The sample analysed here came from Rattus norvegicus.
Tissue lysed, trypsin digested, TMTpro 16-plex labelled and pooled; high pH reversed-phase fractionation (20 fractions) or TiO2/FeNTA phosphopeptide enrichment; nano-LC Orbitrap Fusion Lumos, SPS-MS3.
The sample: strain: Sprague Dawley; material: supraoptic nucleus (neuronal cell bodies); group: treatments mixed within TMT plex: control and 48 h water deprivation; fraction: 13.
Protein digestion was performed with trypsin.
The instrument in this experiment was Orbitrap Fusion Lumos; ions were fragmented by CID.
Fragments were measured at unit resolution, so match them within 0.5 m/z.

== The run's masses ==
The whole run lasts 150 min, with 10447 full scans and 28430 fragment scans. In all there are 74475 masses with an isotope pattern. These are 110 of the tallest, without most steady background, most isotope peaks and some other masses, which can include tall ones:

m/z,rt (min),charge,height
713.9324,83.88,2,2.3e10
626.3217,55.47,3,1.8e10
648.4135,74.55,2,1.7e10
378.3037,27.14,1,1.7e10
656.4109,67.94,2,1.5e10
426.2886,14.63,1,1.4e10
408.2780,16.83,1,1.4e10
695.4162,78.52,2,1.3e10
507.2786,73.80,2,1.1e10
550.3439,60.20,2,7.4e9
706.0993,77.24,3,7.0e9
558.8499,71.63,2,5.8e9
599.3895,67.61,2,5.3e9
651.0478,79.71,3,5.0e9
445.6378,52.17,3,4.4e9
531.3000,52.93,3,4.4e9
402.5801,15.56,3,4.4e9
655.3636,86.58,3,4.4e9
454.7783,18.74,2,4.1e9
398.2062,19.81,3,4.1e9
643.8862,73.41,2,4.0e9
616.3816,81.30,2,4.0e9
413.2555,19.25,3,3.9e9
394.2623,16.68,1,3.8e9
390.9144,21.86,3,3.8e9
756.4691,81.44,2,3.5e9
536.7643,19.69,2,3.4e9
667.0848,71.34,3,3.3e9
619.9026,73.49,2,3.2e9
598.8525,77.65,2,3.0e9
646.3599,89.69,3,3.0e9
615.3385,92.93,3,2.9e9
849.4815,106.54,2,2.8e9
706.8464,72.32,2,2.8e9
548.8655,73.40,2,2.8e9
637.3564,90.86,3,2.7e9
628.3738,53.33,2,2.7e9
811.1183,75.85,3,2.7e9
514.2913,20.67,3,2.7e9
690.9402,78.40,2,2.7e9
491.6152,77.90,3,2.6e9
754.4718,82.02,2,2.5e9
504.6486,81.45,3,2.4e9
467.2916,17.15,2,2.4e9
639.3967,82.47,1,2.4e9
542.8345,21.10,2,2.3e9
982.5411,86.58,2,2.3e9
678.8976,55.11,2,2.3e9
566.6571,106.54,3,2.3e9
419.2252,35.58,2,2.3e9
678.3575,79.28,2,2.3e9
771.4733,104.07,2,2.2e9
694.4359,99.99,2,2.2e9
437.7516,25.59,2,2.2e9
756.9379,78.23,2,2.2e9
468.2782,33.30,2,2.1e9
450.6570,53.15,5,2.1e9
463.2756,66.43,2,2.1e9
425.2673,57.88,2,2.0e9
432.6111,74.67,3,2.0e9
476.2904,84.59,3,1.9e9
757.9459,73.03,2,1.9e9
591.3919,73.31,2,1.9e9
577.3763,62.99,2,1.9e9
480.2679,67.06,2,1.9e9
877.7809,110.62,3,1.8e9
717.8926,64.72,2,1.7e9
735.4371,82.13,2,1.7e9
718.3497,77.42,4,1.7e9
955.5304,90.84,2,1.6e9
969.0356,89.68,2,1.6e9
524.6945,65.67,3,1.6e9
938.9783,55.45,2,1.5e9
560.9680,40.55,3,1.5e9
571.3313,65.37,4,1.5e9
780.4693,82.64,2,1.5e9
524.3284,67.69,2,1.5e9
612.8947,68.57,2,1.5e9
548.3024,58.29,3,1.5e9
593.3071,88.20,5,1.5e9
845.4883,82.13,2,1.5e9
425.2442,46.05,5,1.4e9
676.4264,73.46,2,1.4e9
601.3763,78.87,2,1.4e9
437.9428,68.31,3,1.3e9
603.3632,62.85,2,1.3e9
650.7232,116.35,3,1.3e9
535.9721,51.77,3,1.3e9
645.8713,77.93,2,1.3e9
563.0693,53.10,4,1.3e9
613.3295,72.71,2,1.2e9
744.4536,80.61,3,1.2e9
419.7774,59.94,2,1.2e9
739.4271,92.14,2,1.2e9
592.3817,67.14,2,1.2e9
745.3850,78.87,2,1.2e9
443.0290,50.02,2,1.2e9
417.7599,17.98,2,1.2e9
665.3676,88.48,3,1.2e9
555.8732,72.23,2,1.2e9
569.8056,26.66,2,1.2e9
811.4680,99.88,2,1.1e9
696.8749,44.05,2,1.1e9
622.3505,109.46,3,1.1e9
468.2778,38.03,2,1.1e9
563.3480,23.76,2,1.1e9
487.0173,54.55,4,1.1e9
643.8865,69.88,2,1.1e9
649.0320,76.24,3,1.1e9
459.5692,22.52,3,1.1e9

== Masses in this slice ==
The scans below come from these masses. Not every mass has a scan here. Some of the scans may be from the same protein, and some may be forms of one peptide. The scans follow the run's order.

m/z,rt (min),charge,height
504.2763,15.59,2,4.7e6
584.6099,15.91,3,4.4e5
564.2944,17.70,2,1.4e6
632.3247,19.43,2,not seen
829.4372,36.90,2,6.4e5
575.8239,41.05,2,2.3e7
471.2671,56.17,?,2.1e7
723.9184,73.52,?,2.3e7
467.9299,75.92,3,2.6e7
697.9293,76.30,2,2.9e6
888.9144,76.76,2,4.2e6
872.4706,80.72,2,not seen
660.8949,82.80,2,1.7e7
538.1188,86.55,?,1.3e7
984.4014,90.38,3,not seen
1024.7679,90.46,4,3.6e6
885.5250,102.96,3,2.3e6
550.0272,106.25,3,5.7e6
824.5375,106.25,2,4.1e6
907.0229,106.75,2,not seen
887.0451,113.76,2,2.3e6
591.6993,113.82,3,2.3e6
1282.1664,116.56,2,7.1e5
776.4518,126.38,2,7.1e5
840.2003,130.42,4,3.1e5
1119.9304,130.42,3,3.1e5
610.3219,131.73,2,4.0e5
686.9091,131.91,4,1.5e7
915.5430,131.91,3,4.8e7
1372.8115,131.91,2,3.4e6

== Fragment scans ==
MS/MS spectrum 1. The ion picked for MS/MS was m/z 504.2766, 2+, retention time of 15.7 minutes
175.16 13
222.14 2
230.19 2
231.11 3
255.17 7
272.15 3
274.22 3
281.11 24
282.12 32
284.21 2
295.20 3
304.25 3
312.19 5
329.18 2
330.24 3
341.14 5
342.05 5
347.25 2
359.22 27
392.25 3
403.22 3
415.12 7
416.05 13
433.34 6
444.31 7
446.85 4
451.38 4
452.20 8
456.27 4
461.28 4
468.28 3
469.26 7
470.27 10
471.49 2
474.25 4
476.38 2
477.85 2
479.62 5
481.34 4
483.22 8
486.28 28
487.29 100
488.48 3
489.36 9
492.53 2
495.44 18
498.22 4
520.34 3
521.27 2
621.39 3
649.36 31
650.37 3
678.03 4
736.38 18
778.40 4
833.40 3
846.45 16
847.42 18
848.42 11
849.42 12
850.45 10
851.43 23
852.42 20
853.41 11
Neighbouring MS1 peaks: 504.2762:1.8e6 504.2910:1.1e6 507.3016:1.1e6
Annotation: 175.16 is y1 +R; 272.15 is y2 +P; 359.22 is y3 +S; 487.29 is y5 +AG; 392.25 is b1 +[TMTpro]-S; 649.36 is b4 +EAG; 736.38 is b5 +S; 833.40 is b6 +P; 255.17 is y2-NH3; 469.26 is y5-H2O; 470.27 is y5-NH3; 621.39 is a4; 495.44 is parent-H2O++; 488.48 is y5 isotope; 650.37 is b4 isotope
First choice: [TMTpro]-SEAGSPR (confidence 99%)
Protein: RNA polymerase-associated protein CTR9 homolog (Ctr9, G3V897)

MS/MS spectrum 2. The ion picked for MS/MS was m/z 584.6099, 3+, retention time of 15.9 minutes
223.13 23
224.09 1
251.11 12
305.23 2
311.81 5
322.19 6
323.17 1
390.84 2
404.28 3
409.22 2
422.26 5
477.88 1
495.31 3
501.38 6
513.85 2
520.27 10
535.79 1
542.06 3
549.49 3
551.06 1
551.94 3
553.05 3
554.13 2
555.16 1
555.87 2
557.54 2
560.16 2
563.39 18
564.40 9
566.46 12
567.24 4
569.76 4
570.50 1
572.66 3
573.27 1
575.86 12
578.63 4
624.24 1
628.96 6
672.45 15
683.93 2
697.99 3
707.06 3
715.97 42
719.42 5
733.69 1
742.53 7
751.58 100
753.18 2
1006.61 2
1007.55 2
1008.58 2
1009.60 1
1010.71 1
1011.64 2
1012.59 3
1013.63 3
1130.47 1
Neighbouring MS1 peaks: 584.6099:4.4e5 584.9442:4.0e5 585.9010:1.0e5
Annotation: 390.84 is y7++; 628.96 is y11++; 672.45 is y12++ +S; 715.97 is y13++ +S; 751.58 is y14++ +A; 501.38 is y14+++; 251.11 is b2 +SY; 322.19 is b3 +A; 742.53 is y14-H2O++; 223.13 is a2
First choice: SYASSETM[Oxidation]VRGHGPTR (confidence 99%)
Protein: Glial fibrillary acidic protein (Gfap, P47819)

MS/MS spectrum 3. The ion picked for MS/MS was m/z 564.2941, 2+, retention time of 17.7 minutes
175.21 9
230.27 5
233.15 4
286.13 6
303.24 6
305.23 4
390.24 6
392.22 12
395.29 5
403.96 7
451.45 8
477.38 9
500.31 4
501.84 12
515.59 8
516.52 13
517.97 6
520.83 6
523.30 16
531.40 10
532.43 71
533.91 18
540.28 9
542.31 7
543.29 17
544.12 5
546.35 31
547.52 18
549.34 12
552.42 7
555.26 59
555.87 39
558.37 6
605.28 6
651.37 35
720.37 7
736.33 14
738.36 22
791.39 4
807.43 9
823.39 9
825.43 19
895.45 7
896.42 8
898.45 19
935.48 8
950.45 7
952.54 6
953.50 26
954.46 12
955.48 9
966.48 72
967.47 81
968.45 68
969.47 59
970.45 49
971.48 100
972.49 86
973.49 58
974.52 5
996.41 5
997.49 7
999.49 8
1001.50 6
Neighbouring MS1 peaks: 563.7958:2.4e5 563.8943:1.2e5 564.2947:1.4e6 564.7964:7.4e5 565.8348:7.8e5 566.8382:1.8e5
Annotation: 175.21 is y1 +R; 303.24 is y2 +Q; 390.24 is y3 +S; 477.38 is y4 +S; 605.28 is y5 +Q; 736.33 is y6 +M; 392.22 is b1 +[TMTpro]-S; 523.30 is b2 +M; 651.37 is b3 +Q; 738.36 is b4 +S; 825.43 is b5 +S; 953.50 is b6 +Q; 286.13 is y2-NH3; 720.37 is b4-H2O; 807.43 is b5-H2O; 935.48 is b6-H2O; 555.26 is parent-H2O++; 954.46 is b6 isotope
First choice: [TMTpro]-SMQSSQR (confidence 99%)
Protein: Prepronociceptin (Pnoc, Q62923)

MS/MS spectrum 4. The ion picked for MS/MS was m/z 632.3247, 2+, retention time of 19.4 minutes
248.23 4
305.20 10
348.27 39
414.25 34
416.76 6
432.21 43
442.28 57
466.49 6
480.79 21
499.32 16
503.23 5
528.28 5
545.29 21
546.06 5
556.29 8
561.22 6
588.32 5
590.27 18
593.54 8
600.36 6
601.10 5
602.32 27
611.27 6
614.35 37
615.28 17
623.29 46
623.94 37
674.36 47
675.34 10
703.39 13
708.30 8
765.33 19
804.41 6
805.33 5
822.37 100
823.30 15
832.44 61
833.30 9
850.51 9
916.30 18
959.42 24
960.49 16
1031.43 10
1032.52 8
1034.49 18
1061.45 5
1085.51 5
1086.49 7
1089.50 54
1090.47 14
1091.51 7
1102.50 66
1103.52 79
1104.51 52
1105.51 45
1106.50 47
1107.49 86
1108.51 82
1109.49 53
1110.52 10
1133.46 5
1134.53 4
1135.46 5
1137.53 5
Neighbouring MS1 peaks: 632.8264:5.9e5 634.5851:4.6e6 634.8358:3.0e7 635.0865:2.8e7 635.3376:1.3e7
Annotation: 432.21 is y3 +QER; 561.22 is y4 +E; 708.30 is y5 +F; 765.33 is y6 +G; 822.37 is y7 +G; 442.28 is b1 +[TMTpro]-H; 499.32 is b2 +G; 556.29 is b3 +G; 703.39 is b4 +F; 832.44 is b5 +E; 416.76 is b5++; 960.49 is b6 +Q; 480.79 is b6++; 1089.50 is b7 +E; 545.29 is b7++; 414.25 is a1; 528.28 is a3; 1061.45 is a7; 623.29 is parent-H2O++; 823.30 is y7 isotope; 833.30 is b5 isotope; 1090.47 is b7 isotope
First choice: [TMTpro]-HGGFEQER (confidence 99%)
Protein: Gasdermin E (Gsdme, F1MAG0)

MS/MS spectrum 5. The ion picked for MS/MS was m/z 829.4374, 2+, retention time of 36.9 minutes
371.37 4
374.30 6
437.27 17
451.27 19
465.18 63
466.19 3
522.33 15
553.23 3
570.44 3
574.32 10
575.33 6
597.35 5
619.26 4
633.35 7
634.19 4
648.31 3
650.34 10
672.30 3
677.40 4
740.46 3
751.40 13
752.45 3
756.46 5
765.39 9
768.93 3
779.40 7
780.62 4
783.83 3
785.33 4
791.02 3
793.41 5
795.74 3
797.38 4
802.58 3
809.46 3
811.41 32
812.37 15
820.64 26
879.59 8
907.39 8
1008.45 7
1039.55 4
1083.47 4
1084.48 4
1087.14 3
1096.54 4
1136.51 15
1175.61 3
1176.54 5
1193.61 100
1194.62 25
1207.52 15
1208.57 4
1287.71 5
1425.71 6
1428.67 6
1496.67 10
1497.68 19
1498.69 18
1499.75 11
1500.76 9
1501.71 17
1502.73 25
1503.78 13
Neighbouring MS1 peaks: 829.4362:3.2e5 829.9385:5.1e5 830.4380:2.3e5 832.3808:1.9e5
Annotation: 451.27 is y1 +K[TMTpro]; 522.33 is y2 +A; 650.34 is y3 +Q; 751.40 is y4 +T; 879.59 is y5 +Q; 1039.55 is y6 +C[Carbamidomethyl]; 1096.54 is y7 +G; 1193.61 is y8 +P; 597.35 is y8++; 465.18 is b1 +[TMTpro]-C[Carbamidomethyl]; 619.26 is b3 +PG; 779.40 is b4 +C[Carbamidomethyl]; 907.39 is b5 +Q; 1008.45 is b6 +T; 1136.51 is b7 +Q; 1207.52 is b8 +A; 633.35 is y3-NH3; 1175.61 is y8-H2O; 1176.54 is y8-NH3; 437.27 is a1; 820.64 is parent-H2O++; 466.19 is b1 isotope; 752.45 is y4 isotope; 1194.62 is y8 isotope; 1208.57 is b8 isotope
First choice: [TMTpro]-C[Carbamidomethyl]PGC[Carbamidomethyl]QTQAK[TMTpro] (confidence 99%)
Protein: PML nuclear body scaffold (Pml, F1M589)

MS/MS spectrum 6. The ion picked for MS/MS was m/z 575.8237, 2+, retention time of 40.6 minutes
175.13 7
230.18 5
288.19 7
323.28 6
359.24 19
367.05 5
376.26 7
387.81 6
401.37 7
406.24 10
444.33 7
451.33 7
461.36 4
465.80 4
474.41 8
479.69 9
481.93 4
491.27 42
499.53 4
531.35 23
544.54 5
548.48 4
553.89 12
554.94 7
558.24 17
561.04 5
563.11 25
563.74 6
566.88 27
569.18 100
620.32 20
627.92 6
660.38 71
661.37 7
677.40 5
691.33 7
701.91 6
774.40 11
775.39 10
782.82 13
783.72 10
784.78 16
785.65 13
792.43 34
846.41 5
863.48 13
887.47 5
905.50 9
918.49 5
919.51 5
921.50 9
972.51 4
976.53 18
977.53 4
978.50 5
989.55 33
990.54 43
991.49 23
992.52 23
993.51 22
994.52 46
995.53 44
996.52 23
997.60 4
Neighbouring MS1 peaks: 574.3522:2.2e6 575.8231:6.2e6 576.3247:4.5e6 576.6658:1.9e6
Annotation: 175.13 is y1 +R; 359.24 is y3 +LA; 531.35 is y5 +AT; 660.38 is y6 +E; 775.39 is y7 +D; 376.26 is b1 +[TMTpro]-A; 491.27 is b2 +D; 620.32 is b3 +E; 691.33 is b4 +A; 792.43 is b5 +T; 905.50 is b6 +L; 976.53 is b7 +A; 774.40 is b5-H2O; 887.47 is b6-H2O; 566.88 is parent-H2O++; 661.37 is y6 isotope; 977.53 is b7 isotope
First choice: [TMTpro]-ADEATLAR (confidence 99%)
Protein: Glial fibrillary acidic protein (Gfap, P47819)

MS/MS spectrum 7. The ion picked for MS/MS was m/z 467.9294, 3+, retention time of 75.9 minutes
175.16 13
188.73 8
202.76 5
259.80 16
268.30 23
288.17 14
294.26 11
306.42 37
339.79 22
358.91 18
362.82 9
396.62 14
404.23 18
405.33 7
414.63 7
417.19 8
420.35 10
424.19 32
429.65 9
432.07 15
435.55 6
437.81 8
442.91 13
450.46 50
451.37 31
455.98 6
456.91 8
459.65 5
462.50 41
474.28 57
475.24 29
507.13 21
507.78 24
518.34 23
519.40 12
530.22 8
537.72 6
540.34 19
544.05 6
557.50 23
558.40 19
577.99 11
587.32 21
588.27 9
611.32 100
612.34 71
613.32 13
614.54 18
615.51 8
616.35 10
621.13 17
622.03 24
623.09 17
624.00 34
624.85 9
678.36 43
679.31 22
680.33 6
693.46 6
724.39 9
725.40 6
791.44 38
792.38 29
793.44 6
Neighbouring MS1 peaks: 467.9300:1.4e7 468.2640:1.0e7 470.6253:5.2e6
Annotation: 175.16 is y1 +R; 288.17 is y2 +I; 474.28 is y3 +W; 611.32 is y4 +H; 306.42 is y4++; 724.39 is y5 +L; 362.82 is y5++; 442.91 is y6++ +C[Carbamidomethyl]; 404.23 is b1 +[TMTpro]-V; 518.34 is b2 +N; 678.36 is b3 +C[Carbamidomethyl]; 791.44 is b4 +L; 614.54 is b7++ +HWI; 405.33 is b1 isotope; 679.31 is b3 isotope
First choice: [TMTpro]-VNC[Carbamidomethyl]LHWIR (confidence 99%)
Protein: Elongator complex protein 2 (Elp2, Q496Z0)

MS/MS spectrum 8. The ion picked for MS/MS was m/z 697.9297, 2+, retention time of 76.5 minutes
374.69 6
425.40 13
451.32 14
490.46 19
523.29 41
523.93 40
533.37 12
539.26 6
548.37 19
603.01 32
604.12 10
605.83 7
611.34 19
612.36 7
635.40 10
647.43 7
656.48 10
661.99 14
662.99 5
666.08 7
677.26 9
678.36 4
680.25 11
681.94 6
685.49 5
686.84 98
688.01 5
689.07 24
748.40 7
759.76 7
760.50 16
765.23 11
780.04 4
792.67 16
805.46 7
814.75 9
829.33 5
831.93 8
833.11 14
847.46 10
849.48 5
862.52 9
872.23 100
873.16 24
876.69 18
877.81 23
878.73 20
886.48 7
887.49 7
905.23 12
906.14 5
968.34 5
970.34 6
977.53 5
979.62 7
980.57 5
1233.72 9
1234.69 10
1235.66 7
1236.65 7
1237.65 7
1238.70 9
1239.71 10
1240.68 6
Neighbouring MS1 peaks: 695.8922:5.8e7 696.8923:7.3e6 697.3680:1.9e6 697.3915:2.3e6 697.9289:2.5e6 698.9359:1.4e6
Annotation: 451.32 is y1 +K[TMTpro]; 548.37 is y2 +P; 635.40 is y3 +S; 748.40 is y4 +I; 374.69 is y4++; 862.52 is y5 +N; 977.53 is y6 +D; 533.37 is b2 +[TMTpro]-LD; 647.43 is b3 +N; 760.50 is b4 +I; 847.46 is b5 +S; 689.07 is parent-H2O++
First choice: [TMTpro]-LDNISPK[TMTpro] (confidence 45%) or [TMTpro]-IDNLSPK[TMTpro] (confidence 45%)
The sequence fits with Ile and with Leu.
Protein: Adenomatous polyposis coli protein (Apc, P70478)

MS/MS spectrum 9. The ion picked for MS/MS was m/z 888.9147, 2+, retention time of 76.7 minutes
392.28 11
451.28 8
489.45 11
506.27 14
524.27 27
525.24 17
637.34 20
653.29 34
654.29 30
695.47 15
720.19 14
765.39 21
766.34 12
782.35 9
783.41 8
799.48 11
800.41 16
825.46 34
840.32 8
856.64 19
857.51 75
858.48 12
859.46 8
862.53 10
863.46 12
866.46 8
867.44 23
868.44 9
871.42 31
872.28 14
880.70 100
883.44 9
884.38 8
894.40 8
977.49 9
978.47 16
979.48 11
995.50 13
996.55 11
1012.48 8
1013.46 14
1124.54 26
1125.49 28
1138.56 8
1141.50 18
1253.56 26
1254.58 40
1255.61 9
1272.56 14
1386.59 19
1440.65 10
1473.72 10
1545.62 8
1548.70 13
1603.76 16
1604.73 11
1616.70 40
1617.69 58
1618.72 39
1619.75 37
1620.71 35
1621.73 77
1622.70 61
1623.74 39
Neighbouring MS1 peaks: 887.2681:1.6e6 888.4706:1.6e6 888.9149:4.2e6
Annotation: 524.27 is y3 +WYR; 653.29 is y4 +E; 782.35 is y5 +E; 883.44 is y6 +T; 1012.48 is y7 +E; 392.28 is b1 +[TMTpro]-S; 506.27 is b2 +N; 637.34 is b3 +M; 765.39 is b4 +Q; 894.40 is b5 +E; 995.50 is b6 +T; 1124.54 is b7 +E; 1253.56 is b8 +E; 977.49 is b6-H2O; 978.47 is b6-NH3; 766.34 is b4 isotope; 979.48 is b6-NH3 isotope
First choice: [TMTpro]-SNMQETEEWYR (confidence 99%)
Protein: Glial fibrillary acidic protein (Gfap, P47819)

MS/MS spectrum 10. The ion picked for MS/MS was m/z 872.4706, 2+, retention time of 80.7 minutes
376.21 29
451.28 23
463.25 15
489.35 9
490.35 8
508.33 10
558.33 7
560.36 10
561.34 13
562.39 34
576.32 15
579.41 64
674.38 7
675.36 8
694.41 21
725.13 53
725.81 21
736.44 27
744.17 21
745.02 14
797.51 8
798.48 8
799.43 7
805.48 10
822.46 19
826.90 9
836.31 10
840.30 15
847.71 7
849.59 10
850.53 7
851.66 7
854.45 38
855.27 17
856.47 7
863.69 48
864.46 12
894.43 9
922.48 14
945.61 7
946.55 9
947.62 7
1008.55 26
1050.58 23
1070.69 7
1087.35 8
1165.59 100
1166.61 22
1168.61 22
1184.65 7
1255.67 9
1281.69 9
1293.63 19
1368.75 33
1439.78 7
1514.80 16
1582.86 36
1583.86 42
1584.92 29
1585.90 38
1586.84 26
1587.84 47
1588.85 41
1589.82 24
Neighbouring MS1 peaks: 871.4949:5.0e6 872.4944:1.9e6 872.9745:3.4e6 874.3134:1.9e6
Annotation: 451.28 is y1 +K[TMTpro]; 579.41 is y2 +Q; 694.41 is y3 +D; 822.46 is y4 +Q; 1008.55 is y5 +W; 1168.61 is y6 +C[Carbamidomethyl]; 1281.69 is y7 +L; 1368.75 is y8 +S; 376.21 is b1 +[TMTpro]-A; 463.25 is b2 +S; 576.32 is b3 +L; 736.44 is b4 +C[Carbamidomethyl]; 922.48 is b5 +W; 1050.58 is b6 +Q; 1165.59 is b7 +D; 1293.63 is b8 +Q; 561.34 is y2-H2O; 562.39 is y2-NH3; 805.48 is y4-NH3; 558.33 is b3-H2O; 863.69 is parent-H2O++; 1166.61 is b7 isotope
First choice: [TMTpro]-ASLC[Carbamidomethyl]WQDQK[TMTpro] (confidence 99%)
Protein: Auxilin (Dnajc6, A0A8I6AMT9)

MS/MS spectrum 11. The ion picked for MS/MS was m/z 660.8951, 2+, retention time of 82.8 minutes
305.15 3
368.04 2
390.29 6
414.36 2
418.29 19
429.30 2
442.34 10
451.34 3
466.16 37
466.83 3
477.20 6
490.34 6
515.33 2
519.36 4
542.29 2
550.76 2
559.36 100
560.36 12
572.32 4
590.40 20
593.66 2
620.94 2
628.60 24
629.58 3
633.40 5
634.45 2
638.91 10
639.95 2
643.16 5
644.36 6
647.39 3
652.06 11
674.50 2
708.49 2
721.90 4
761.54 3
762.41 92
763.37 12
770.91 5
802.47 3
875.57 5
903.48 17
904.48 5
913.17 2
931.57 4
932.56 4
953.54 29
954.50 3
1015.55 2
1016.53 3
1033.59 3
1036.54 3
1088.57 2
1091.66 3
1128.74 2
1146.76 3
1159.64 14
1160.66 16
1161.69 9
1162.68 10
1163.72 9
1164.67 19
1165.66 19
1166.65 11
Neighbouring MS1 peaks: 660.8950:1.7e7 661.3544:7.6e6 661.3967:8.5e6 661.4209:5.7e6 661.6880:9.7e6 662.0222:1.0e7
Annotation: 559.36 is y5; 674.50 is y6 +D; 802.47 is y7 +Q; 903.48 is y8 +T; 418.29 is b1 +[TMTpro]-L; 519.36 is b2 +T; 647.39 is b3 +Q; 762.41 is b4 +D; 875.57 is b5 +L; 1033.59 is b7 +GT; 1146.76 is b8 +L; 429.30 is y4-NH3; 542.29 is y5-NH3; 1015.55 is b7-H2O; 1016.53 is b7-NH3; 1128.74 is b8-H2O; 390.29 is a1; 652.06 is parent-H2O++; 560.36 is y5 isotope; 763.37 is b4 isotope; 904.48 is y8 isotope
First choice: [TMTpro]-LTQDLGTLR (confidence 99%)
Protein: Glial fibrillary acidic protein (Gfap, P47819)

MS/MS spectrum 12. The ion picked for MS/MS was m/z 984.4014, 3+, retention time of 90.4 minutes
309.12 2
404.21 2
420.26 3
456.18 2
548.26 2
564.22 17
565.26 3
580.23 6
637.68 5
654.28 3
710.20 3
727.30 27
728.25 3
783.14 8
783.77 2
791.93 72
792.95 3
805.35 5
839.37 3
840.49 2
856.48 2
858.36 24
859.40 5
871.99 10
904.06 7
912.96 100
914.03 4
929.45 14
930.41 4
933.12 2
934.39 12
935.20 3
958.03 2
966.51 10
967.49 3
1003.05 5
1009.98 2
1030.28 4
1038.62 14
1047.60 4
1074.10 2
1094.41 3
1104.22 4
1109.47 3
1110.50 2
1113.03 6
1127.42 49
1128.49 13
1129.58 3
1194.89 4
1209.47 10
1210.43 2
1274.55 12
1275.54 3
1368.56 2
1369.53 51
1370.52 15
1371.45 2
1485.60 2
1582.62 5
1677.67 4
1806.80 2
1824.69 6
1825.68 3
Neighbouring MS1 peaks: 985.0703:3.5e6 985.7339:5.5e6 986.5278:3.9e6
Annotation: 404.21 is y3 +DNR; 564.22 is y4 +C[Carbamidomethyl]; 727.30 is y5 +Y; 858.36 is y6 +M; 1030.28 is y8 +TA; 1127.42 is y9 +P; 1274.55 is y10 +F; 637.68 is y10++; 1485.60 is y12 +PN; 1582.62 is y13 +P; 791.93 is y13++; 871.99 is y14++ +C[Carbamidomethyl]; 1074.10 is y17++ +EC[Carbamidomethyl]D; 420.26 is b1 +[TMTpro]-D; 580.23 is b2 +C[Carbamidomethyl]; 805.35 is b4 +PQ; 934.39 is b5 +E; 1094.41 is b6 +C[Carbamidomethyl]; 1209.47 is b7 +D; 1369.53 is b8 +C[Carbamidomethyl]; 1677.67 is b11 +PPN; 839.37 is b11++; 1824.69 is b12 +F; 912.96 is b12++; 1047.60 is b15++ +PTA; 1113.03 is b16++ +M; 710.20 is y5-NH3; 1109.47 is y9-H2O; 1806.80 is b12-H2O; 904.06 is b12-H2O++; 1003.05 is b14-H2O++; 1038.62 is b15-H2O++; 929.45 is y7 or y15++; 565.26 is y4 isotope; 728.25 is y5 isotope; 859.40 is y6 isotope; 935.20 is b5 isotope; 1128.49 is y9 isotope; 1210.43 is b7 isotope; 1275.54 is y10 isotope; 1370.52 is b8 isotope; 1825.68 is b12 isotope
First choice: [TMTpro]-DC[Carbamidomethyl]PQEC[Carbamidomethyl]DC[Carbamidomethyl]PPNFPTAMYC[Carbamidomethyl]DNR (confidence 99%)
Protein: Fibromodulin (Fmod, P50609)

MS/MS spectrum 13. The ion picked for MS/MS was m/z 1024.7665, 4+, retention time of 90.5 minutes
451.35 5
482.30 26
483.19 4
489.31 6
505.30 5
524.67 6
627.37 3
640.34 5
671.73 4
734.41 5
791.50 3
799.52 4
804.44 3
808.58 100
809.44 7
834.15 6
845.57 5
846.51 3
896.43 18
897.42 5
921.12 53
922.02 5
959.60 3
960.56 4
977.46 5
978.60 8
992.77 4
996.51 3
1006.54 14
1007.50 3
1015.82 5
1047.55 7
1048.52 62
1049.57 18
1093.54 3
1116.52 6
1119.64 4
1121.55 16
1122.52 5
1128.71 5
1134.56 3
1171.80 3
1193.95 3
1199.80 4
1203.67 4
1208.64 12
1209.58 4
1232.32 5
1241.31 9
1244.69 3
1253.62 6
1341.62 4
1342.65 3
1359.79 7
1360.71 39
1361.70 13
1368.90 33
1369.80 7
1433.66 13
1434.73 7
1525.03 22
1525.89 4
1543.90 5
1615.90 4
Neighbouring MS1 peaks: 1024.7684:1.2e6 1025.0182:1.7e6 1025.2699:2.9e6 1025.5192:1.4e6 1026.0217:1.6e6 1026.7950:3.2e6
Annotation: 482.30 is y4; 640.34 is y6 +SA; 1253.62 is y13; 627.37 is y13++; 1615.90 is y17; 808.58 is y17++; 921.12 is y19++ +PQ; 978.60 is y20++ +D; 1171.80 is y24++; 1368.90 is y28++; 1525.03 is y31++ +PSQ; 505.30 is b2 +[TMTpro]-AE; 734.41 is b5 +TGA; 791.50 is b6 +G; 977.46 is b8 +EG; 1048.52 is b9 +A; 1360.71 is b12 +PSQ; 1241.31 is b23++; 483.19 is y4 isotope; 1049.57 is b9 isotope; 1361.70 is b12 isotope
First choice: [TMTpro]-AETGAGEGAPSQPPTVEVASDPQPPPAPEASASASAPPLR (confidence 90%)
Protein: Synaptic vesicle membrane protein VAT-1 homolog (Vat1, Q3MIE4)

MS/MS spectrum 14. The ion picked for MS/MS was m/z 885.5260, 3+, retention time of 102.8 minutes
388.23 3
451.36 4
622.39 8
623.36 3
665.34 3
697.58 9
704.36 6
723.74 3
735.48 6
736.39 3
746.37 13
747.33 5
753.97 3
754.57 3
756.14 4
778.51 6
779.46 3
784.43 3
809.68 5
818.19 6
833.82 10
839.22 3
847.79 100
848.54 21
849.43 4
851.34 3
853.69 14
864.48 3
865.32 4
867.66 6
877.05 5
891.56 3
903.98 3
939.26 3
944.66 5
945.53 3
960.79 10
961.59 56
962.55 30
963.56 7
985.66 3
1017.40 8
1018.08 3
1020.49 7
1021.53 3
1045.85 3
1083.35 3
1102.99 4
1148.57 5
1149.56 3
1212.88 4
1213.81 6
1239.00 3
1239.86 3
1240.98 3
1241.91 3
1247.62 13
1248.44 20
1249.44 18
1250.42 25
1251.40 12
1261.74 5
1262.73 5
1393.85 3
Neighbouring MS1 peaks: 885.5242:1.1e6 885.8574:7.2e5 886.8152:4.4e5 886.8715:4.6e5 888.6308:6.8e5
Annotation: 451.36 is y1 +K[TMTpro]; 622.39 is y3 +GN; 735.48 is y4 +L; 864.48 is y5 +E; 961.59 is y6 +P; 1393.85 is y7 +K[TMTpro]; 697.58 is y7++; 753.97 is y8++ +L; 818.19 is y9++ +Q; 939.26 is y11++ +LE; 665.34 is b4; 778.51 is b5 +I; 891.56 is b6 +L; 1020.49 is b7 +E; 1148.57 is b8 +Q; 1261.74 is b9 +L; 847.79 is b10++ +K[TMTpro]; 960.79 is b12++ +PE; 623.36 is y3 isotope; 736.39 is y4 isotope; 779.46 is b5 isotope; 962.55 is y6 isotope; 1021.53 is b7 isotope; 1149.56 is b8 isotope
First choice: [TMTpro]-GESSILEQLK[TMTpro]PELGNK[TMTpro] (confidence 99%)
Protein: Phospholipase D1 (Pld1, P70496)

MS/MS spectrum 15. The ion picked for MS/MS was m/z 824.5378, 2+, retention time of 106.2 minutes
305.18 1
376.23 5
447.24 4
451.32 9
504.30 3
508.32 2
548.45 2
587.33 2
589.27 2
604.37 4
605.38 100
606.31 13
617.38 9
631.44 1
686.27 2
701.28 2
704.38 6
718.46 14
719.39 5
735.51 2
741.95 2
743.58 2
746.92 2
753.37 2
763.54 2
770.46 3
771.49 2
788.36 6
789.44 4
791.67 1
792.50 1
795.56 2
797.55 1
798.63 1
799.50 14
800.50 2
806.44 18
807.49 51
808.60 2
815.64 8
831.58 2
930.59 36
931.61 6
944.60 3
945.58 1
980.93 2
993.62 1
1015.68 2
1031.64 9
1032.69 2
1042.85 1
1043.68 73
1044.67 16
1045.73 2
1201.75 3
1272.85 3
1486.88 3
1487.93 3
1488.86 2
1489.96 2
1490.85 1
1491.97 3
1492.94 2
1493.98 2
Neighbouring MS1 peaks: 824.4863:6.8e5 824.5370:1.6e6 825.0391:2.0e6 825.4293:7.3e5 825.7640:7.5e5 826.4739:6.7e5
Annotation: 451.32 is y1 +K[TMTpro]; 508.32 is y2 +G; 605.38 is y3 +P; 718.46 is y4 +I; 944.60 is y6 +LL; 1031.64 is y7 +S; 1201.75 is y9 +GI; 1272.85 is y10 +A; 376.23 is b1 +[TMTpro]-A; 447.24 is b2 +A; 504.30 is b3 +G; 617.38 is b4 +I; 704.38 is b5 +S; 930.59 is b7 +LL; 1043.68 is b8 +I; 686.27 is b5-H2O; 799.50 is b6-H2O; 1015.68 is a8; 815.64 is parent-H2O++; 606.31 is y3 isotope; 719.39 is y4 isotope; 800.50 is b6-H2O isotope; 931.61 is b7 isotope; 945.58 is y6 isotope; 1032.69 is y7 isotope; 1044.67 is b8 isotope
First choice: [TMTpro]-AAGISLLIPGK[TMTpro] (confidence 99%)
Protein: Rap1 GTPase-activating protein (Rap1gap, A0A8I5ZN32)

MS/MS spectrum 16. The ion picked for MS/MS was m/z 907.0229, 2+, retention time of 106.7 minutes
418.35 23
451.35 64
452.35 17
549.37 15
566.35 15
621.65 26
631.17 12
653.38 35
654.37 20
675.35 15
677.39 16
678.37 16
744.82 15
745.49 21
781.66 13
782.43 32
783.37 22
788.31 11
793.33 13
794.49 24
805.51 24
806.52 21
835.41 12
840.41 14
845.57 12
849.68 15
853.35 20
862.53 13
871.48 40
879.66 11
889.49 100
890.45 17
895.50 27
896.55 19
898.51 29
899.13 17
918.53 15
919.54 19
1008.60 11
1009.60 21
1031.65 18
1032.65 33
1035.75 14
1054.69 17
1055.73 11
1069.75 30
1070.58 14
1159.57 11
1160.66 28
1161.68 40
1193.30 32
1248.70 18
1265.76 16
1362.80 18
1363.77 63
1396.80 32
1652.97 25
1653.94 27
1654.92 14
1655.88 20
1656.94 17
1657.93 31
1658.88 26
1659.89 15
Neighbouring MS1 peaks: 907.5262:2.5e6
Annotation: 451.35 is y1 +K[TMTpro]; 566.35 is y2 +D; 653.38 is y3 +S; 782.43 is y4 +E; 895.50 is y5 +L; 1008.60 is y6 +L; 418.35 is b1 +[TMTpro]-L; 549.37 is b2 +M; 677.39 is b3 +Q; 805.51 is b4 +Q; 918.53 is b5 +L; 1031.65 is b6 +L; 1160.66 is b7 +E; 1362.80 is b9 +SD; 452.35 is y1 isotope; 654.37 is y3 isotope; 896.55 is y5 isotope
First choice: [TMTpro]-LMQQLLESDK[TMTpro] (confidence 99%)
Protein: Stalled ribosome sensor GCN1 (Gcn1, F1LRI5)

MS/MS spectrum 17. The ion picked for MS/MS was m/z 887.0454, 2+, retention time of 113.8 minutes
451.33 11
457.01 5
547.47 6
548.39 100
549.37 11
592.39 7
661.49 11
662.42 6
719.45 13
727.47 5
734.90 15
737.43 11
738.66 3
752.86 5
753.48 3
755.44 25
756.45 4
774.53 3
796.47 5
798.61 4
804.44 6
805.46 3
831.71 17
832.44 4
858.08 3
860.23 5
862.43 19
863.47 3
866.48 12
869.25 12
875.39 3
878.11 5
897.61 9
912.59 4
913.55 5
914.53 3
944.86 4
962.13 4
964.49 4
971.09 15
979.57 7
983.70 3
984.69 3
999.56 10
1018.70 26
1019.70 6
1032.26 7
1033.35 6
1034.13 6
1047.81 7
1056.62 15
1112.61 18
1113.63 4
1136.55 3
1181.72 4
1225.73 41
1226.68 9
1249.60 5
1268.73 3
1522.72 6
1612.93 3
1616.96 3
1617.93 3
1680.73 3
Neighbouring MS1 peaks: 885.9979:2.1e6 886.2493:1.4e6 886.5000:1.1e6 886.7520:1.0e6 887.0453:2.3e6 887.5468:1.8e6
Annotation: 451.33 is y1 +K[TMTpro]; 548.39 is y2 +P; 661.49 is y3 +L; 774.53 is y4 +L; 1018.70 is y6 +PF; 1181.72 is y7 +Y; 1268.73 is y8 +S; 592.39 is b3 +[TMTpro]-SLS; 755.44 is b4 +Y; 999.56 is b6 +PF; 1112.61 is b7 +L; 1225.73 is b8 +L; 737.43 is b4-H2O; 727.47 is a4; 878.11 is parent-H2O++; 549.37 is y2 isotope; 662.42 is y3 isotope; 1019.70 is y6 isotope; 1113.63 is b7 isotope; 1226.68 is b8 isotope
First choice: [TMTpro]-SLSYPFLLPK[TMTpro] (confidence 99%)
Protein: Phospholipase D1 (Pld1, P70496)

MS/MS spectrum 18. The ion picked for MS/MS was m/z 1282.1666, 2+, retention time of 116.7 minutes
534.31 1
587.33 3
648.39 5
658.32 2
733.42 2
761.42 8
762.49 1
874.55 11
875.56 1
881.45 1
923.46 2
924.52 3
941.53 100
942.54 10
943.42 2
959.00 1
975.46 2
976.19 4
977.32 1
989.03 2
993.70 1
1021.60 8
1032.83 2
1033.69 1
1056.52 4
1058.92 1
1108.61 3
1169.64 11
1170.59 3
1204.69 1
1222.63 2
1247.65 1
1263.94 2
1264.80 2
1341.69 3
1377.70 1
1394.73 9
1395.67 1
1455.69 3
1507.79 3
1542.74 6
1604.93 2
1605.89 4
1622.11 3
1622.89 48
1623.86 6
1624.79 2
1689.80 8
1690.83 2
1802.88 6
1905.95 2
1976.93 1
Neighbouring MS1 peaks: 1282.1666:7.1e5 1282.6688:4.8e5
Annotation: 587.33 is y6; 658.32 is y7 +A; 941.53 is y9 +PW; 1056.52 is y10 +D; 1169.64 is y11 +L; 1341.69 is y13 +GD; 1455.69 is y14 +N; 1542.74 is y15 +S; 1689.80 is y16 +F; 1802.88 is y17 +I; 534.31 is b3 +[TMTpro]-AAS; 648.39 is b4 +N; 761.42 is b5 +I; 874.55 is b6 +I; 1021.60 is b7 +F; 1108.61 is b8 +S; 1222.63 is b9 +N; 1394.73 is b11 +GD; 1507.79 is b12 +L; 1622.89 is b13 +D; 1905.95 is b15 +PW; 923.46 is y9-H2O; 924.52 is y9-NH3; 1204.69 is b9-H2O; 1377.70 is b11-NH3; 1604.93 is b13-H2O; 1605.89 is b13-NH3; 762.49 is b5 isotope; 875.56 is b6 isotope; 942.54 is y9 isotope; 1170.59 is y11 isotope; 1395.67 is b11 isotope; 1623.86 is b13 isotope; 1690.83 is y16 isotope
First choice: [TMTpro]-AASNIIFSNGDLDPWAGGGIQR (confidence 99%)
Protein: Dipeptidyl peptidase 2 (Dpp7, Q9EPB1)

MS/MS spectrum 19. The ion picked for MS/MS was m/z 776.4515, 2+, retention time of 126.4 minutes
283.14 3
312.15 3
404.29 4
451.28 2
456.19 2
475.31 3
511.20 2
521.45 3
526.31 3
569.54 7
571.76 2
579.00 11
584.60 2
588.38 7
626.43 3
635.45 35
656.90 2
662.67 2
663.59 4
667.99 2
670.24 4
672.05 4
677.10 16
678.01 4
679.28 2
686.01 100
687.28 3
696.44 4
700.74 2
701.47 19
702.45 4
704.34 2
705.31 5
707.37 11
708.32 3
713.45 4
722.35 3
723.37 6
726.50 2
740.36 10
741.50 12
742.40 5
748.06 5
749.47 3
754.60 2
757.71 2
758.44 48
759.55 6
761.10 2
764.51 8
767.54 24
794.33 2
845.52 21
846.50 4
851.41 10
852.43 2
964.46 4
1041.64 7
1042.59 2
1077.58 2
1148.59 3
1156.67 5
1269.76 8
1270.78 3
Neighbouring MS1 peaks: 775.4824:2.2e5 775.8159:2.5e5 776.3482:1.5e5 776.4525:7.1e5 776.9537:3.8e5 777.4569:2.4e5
Annotation: 283.14 is y2 +TY; 511.20 is y4 +DL; 707.37 is y6 +PV; 851.41 is y8 +GS; 964.46 is y9 +I; 1077.58 is y10 +L; 1148.59 is y11 +A; 404.29 is b1 +[TMTpro]-V; 475.31 is b2 +A; 588.38 is b3 +L; 701.47 is b4 +I; 758.44 is b5 +G; 845.52 is b6 +S; 1041.64 is b8 +PV; 1156.67 is b9 +D; 1269.76 is b10 +L; 740.36 is b5-H2O; 741.50 is b5-NH3; 767.54 is parent-H2O++; 702.45 is b4 isotope; 708.32 is y6 isotope; 742.40 is b5-NH3 isotope; 759.55 is b5 isotope; 846.50 is b6 isotope; 852.43 is y8 isotope; 1042.59 is b8 isotope; 1270.78 is b10 isotope
First choice: [TMTpro]-VALIGSPVDLTY (confidence 99%)
Protein: NADH-ubiquinone oxidoreductase 75 kDa subunit, mitochondrial (Ndufs1, Q66HF1)

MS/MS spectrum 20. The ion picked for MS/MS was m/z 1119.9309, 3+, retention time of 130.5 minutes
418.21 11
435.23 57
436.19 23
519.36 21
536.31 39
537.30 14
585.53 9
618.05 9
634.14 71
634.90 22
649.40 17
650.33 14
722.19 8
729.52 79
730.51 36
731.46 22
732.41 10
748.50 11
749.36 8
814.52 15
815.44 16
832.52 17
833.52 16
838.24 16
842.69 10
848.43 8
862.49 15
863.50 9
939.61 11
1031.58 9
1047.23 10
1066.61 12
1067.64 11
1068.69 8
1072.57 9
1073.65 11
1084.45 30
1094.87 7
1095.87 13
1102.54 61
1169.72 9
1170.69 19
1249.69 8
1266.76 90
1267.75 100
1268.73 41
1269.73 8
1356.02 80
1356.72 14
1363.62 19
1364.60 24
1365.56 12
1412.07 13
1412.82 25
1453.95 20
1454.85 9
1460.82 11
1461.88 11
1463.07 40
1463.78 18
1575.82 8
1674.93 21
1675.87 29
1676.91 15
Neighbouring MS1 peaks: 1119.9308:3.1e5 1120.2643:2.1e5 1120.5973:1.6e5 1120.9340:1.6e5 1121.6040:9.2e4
Annotation: 435.23 is y3 +PYR; 536.31 is y4 +T; 649.40 is y5 +L; 748.50 is y6 +V; 862.49 is y7 +N; 1072.57 is y9 +PL; 1169.72 is y10 +P; 585.53 is y10++; 1266.76 is y11 +P; 634.14 is y11++; 842.69 is y14++ +C[Carbamidomethyl]EQ; 519.36 is b2 +[TMTpro]-TL; 729.52 is b4 +PI; 939.61 is b6 +PL; 1460.82 is b10; 1575.82 is b11 +D; 1674.93 is b12 +V; 1094.87 is b16++; 418.21 is y3-NH3; 1249.69 is y11-NH3; 537.30 is y4 isotope; 730.51 is b4 isotope; 863.50 is y7 isotope; 1461.88 is b10 isotope
First choice: [TMTpro]-TLPIPLQETYDVC[Carbamidomethyl]EQPPPLNVLTPYR (confidence 99%)
Protein: Actin-binding protein WASF1 (Wasf1, Q5BJU7)

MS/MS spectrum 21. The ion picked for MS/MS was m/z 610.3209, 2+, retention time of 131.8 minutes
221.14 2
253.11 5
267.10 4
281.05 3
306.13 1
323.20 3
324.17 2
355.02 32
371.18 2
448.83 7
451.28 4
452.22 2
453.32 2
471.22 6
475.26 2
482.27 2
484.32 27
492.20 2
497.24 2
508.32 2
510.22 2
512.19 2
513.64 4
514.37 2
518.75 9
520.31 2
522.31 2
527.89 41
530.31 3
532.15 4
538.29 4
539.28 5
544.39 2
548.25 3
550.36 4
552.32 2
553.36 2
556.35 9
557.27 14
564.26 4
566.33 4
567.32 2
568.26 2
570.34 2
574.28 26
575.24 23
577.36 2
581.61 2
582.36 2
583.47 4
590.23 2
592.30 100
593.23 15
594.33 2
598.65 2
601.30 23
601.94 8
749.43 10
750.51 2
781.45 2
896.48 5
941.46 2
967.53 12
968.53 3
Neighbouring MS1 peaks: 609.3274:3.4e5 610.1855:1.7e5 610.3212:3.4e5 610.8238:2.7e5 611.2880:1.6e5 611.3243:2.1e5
Annotation: none made
First choice: unassigned

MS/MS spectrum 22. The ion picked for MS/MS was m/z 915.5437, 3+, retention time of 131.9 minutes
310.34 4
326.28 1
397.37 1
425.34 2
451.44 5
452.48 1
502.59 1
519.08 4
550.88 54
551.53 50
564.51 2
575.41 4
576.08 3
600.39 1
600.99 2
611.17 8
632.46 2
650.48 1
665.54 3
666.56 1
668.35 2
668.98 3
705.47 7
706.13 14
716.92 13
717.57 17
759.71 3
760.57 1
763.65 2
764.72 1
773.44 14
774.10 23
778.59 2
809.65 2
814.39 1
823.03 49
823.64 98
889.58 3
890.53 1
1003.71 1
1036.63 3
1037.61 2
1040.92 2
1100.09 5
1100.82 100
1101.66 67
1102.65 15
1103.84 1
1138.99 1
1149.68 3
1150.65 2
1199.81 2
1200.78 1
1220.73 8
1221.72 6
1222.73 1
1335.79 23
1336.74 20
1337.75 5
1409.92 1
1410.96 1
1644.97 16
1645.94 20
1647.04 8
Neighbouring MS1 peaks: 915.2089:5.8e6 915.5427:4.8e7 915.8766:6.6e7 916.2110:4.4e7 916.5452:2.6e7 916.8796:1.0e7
Annotation: 451.44 is y1 +K[TMTpro]; 564.51 is y2 +I; 665.54 is y3 +T; 1100.82 is y7; 550.88 is y7++; 705.47 is y10++ +PLV; 632.46 is b3 +[TMTpro]-LVD; 889.58 is b5 +QE; 1036.63 is b6 +F; 519.08 is b6++; 1149.68 is b7 +L; 575.41 is b7++; 1220.73 is b8 +A; 611.17 is b8++; 1335.79 is b9 +D; 716.92 is b10++ +P; 773.44 is b11++ +L; 1644.97 is b12 +V; 823.03 is b12++; 452.48 is y1 isotope; 666.56 is y3 isotope; 890.53 is b5 isotope; 1037.61 is b6 isotope; 1101.66 is y7 isotope; 1150.65 is b7 isotope; 1221.72 is b8 isotope; 1336.74 is b9 isotope; 1645.94 is b12 isotope
First choice: [TMTpro]-LVDQEFLADPLVPPQLTIK[TMTpro] (confidence 99%)
Protein: NADH-ubiquinone oxidoreductase 75 kDa subunit, mitochondrial (Ndufs1, Q66HF1)

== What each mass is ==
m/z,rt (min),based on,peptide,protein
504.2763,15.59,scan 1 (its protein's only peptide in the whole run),[TMTpro]-SEAGSPR,Ctr9 (rests on one peptide)
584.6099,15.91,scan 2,SYASSETM[Oxidation]VRGHGPTR,Gfap
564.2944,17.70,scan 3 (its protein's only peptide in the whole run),[TMTpro]-SMQSSQR,Pnoc (rests on one peptide)
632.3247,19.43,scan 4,[TMTpro]-HGGFEQER,Gsdme
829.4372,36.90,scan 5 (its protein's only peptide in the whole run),[TMTpro]-C[Carbamidomethyl]PGC[Carbamidomethyl]QTQAK[TMTpro],Pml (rests on one peptide)
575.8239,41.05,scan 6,[TMTpro]-ADEATLAR,Gfap
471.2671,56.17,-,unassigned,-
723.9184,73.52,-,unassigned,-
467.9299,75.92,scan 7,[TMTpro]-VNC[Carbamidomethyl]LHWIR,Elp2
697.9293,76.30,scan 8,[TMTpro]-LDNISPK[TMTpro] (I or L uncertain),Apc
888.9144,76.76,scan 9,[TMTpro]-SNMQETEEWYR,Gfap
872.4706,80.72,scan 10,[TMTpro]-ASLC[Carbamidomethyl]WQDQK[TMTpro],Dnajc6
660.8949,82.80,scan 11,[TMTpro]-LTQDLGTLR,Gfap
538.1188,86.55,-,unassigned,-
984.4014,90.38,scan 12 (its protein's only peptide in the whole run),[TMTpro]-DC[Carbamidomethyl]PQEC[Carbamidomethyl]DC[Carbamidomethyl]PPNFPTAMYC[Carbamidomethyl]DNR,Fmod (rests on one peptide)
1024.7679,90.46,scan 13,[TMTpro]-AETGAGEGAPSQPPTVEVASDPQPPPAPEASASASAPPLR,Vat1
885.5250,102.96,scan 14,[TMTpro]-GESSILEQLK[TMTpro]PELGNK[TMTpro],Pld1
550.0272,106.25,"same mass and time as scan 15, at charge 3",[TMTpro]-AAGISLLIPGK[TMTpro],Rap1gap
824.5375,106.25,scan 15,[TMTpro]-AAGISLLIPGK[TMTpro],Rap1gap
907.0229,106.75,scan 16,[TMTpro]-LMQQLLESDK[TMTpro],Gcn1
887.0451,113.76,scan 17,[TMTpro]-SLSYPFLLPK[TMTpro],Pld1
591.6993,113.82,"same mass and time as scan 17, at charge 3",[TMTpro]-SLSYPFLLPK[TMTpro],Pld1
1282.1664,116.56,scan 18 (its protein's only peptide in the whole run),[TMTpro]-AASNIIFSNGDLDPWAGGGIQR,Dpp7 (rests on one peptide)
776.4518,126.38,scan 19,[TMTpro]-VALIGSPVDLTY,Ndufs1
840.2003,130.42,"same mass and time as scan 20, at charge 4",[TMTpro]-TLPIPLQETYDVC[Carbamidomethyl]EQPPPLNVLTPYR,Wasf1
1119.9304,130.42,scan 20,[TMTpro]-TLPIPLQETYDVC[Carbamidomethyl]EQPPPLNVLTPYR,Wasf1
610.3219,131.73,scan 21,unassigned,-
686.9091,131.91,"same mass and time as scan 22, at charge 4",[TMTpro]-LVDQEFLADPLVPPQLTIK[TMTpro],Ndufs1
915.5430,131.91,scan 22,[TMTpro]-LVDQEFLADPLVPPQLTIK[TMTpro],Ndufs1
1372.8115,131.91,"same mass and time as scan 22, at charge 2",[TMTpro]-LVDQEFLADPLVPPQLTIK[TMTpro],Ndufs1

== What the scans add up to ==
- Scans 2, 6, 9 and 11: 4 peptides of Glial fibrillary acidic protein (Gfap, P47819). These scans cover residues 12-27, 142-150, 174-181 and 246-256 of its 430 residues.
- Scans 14 and 17: 2 peptides of Phospholipase D1 (Pld1, P70496). These scans cover residues 713-722 and 853-868 of its 1074 residues.
- Scans 19 and 22: 2 peptides of NADH-ubiquinone oxidoreductase 75 kDa subunit, mitochondrial (Ndufs1, Q66HF1). These scans cover residues 429-440 and 674-692 of its 727 residues.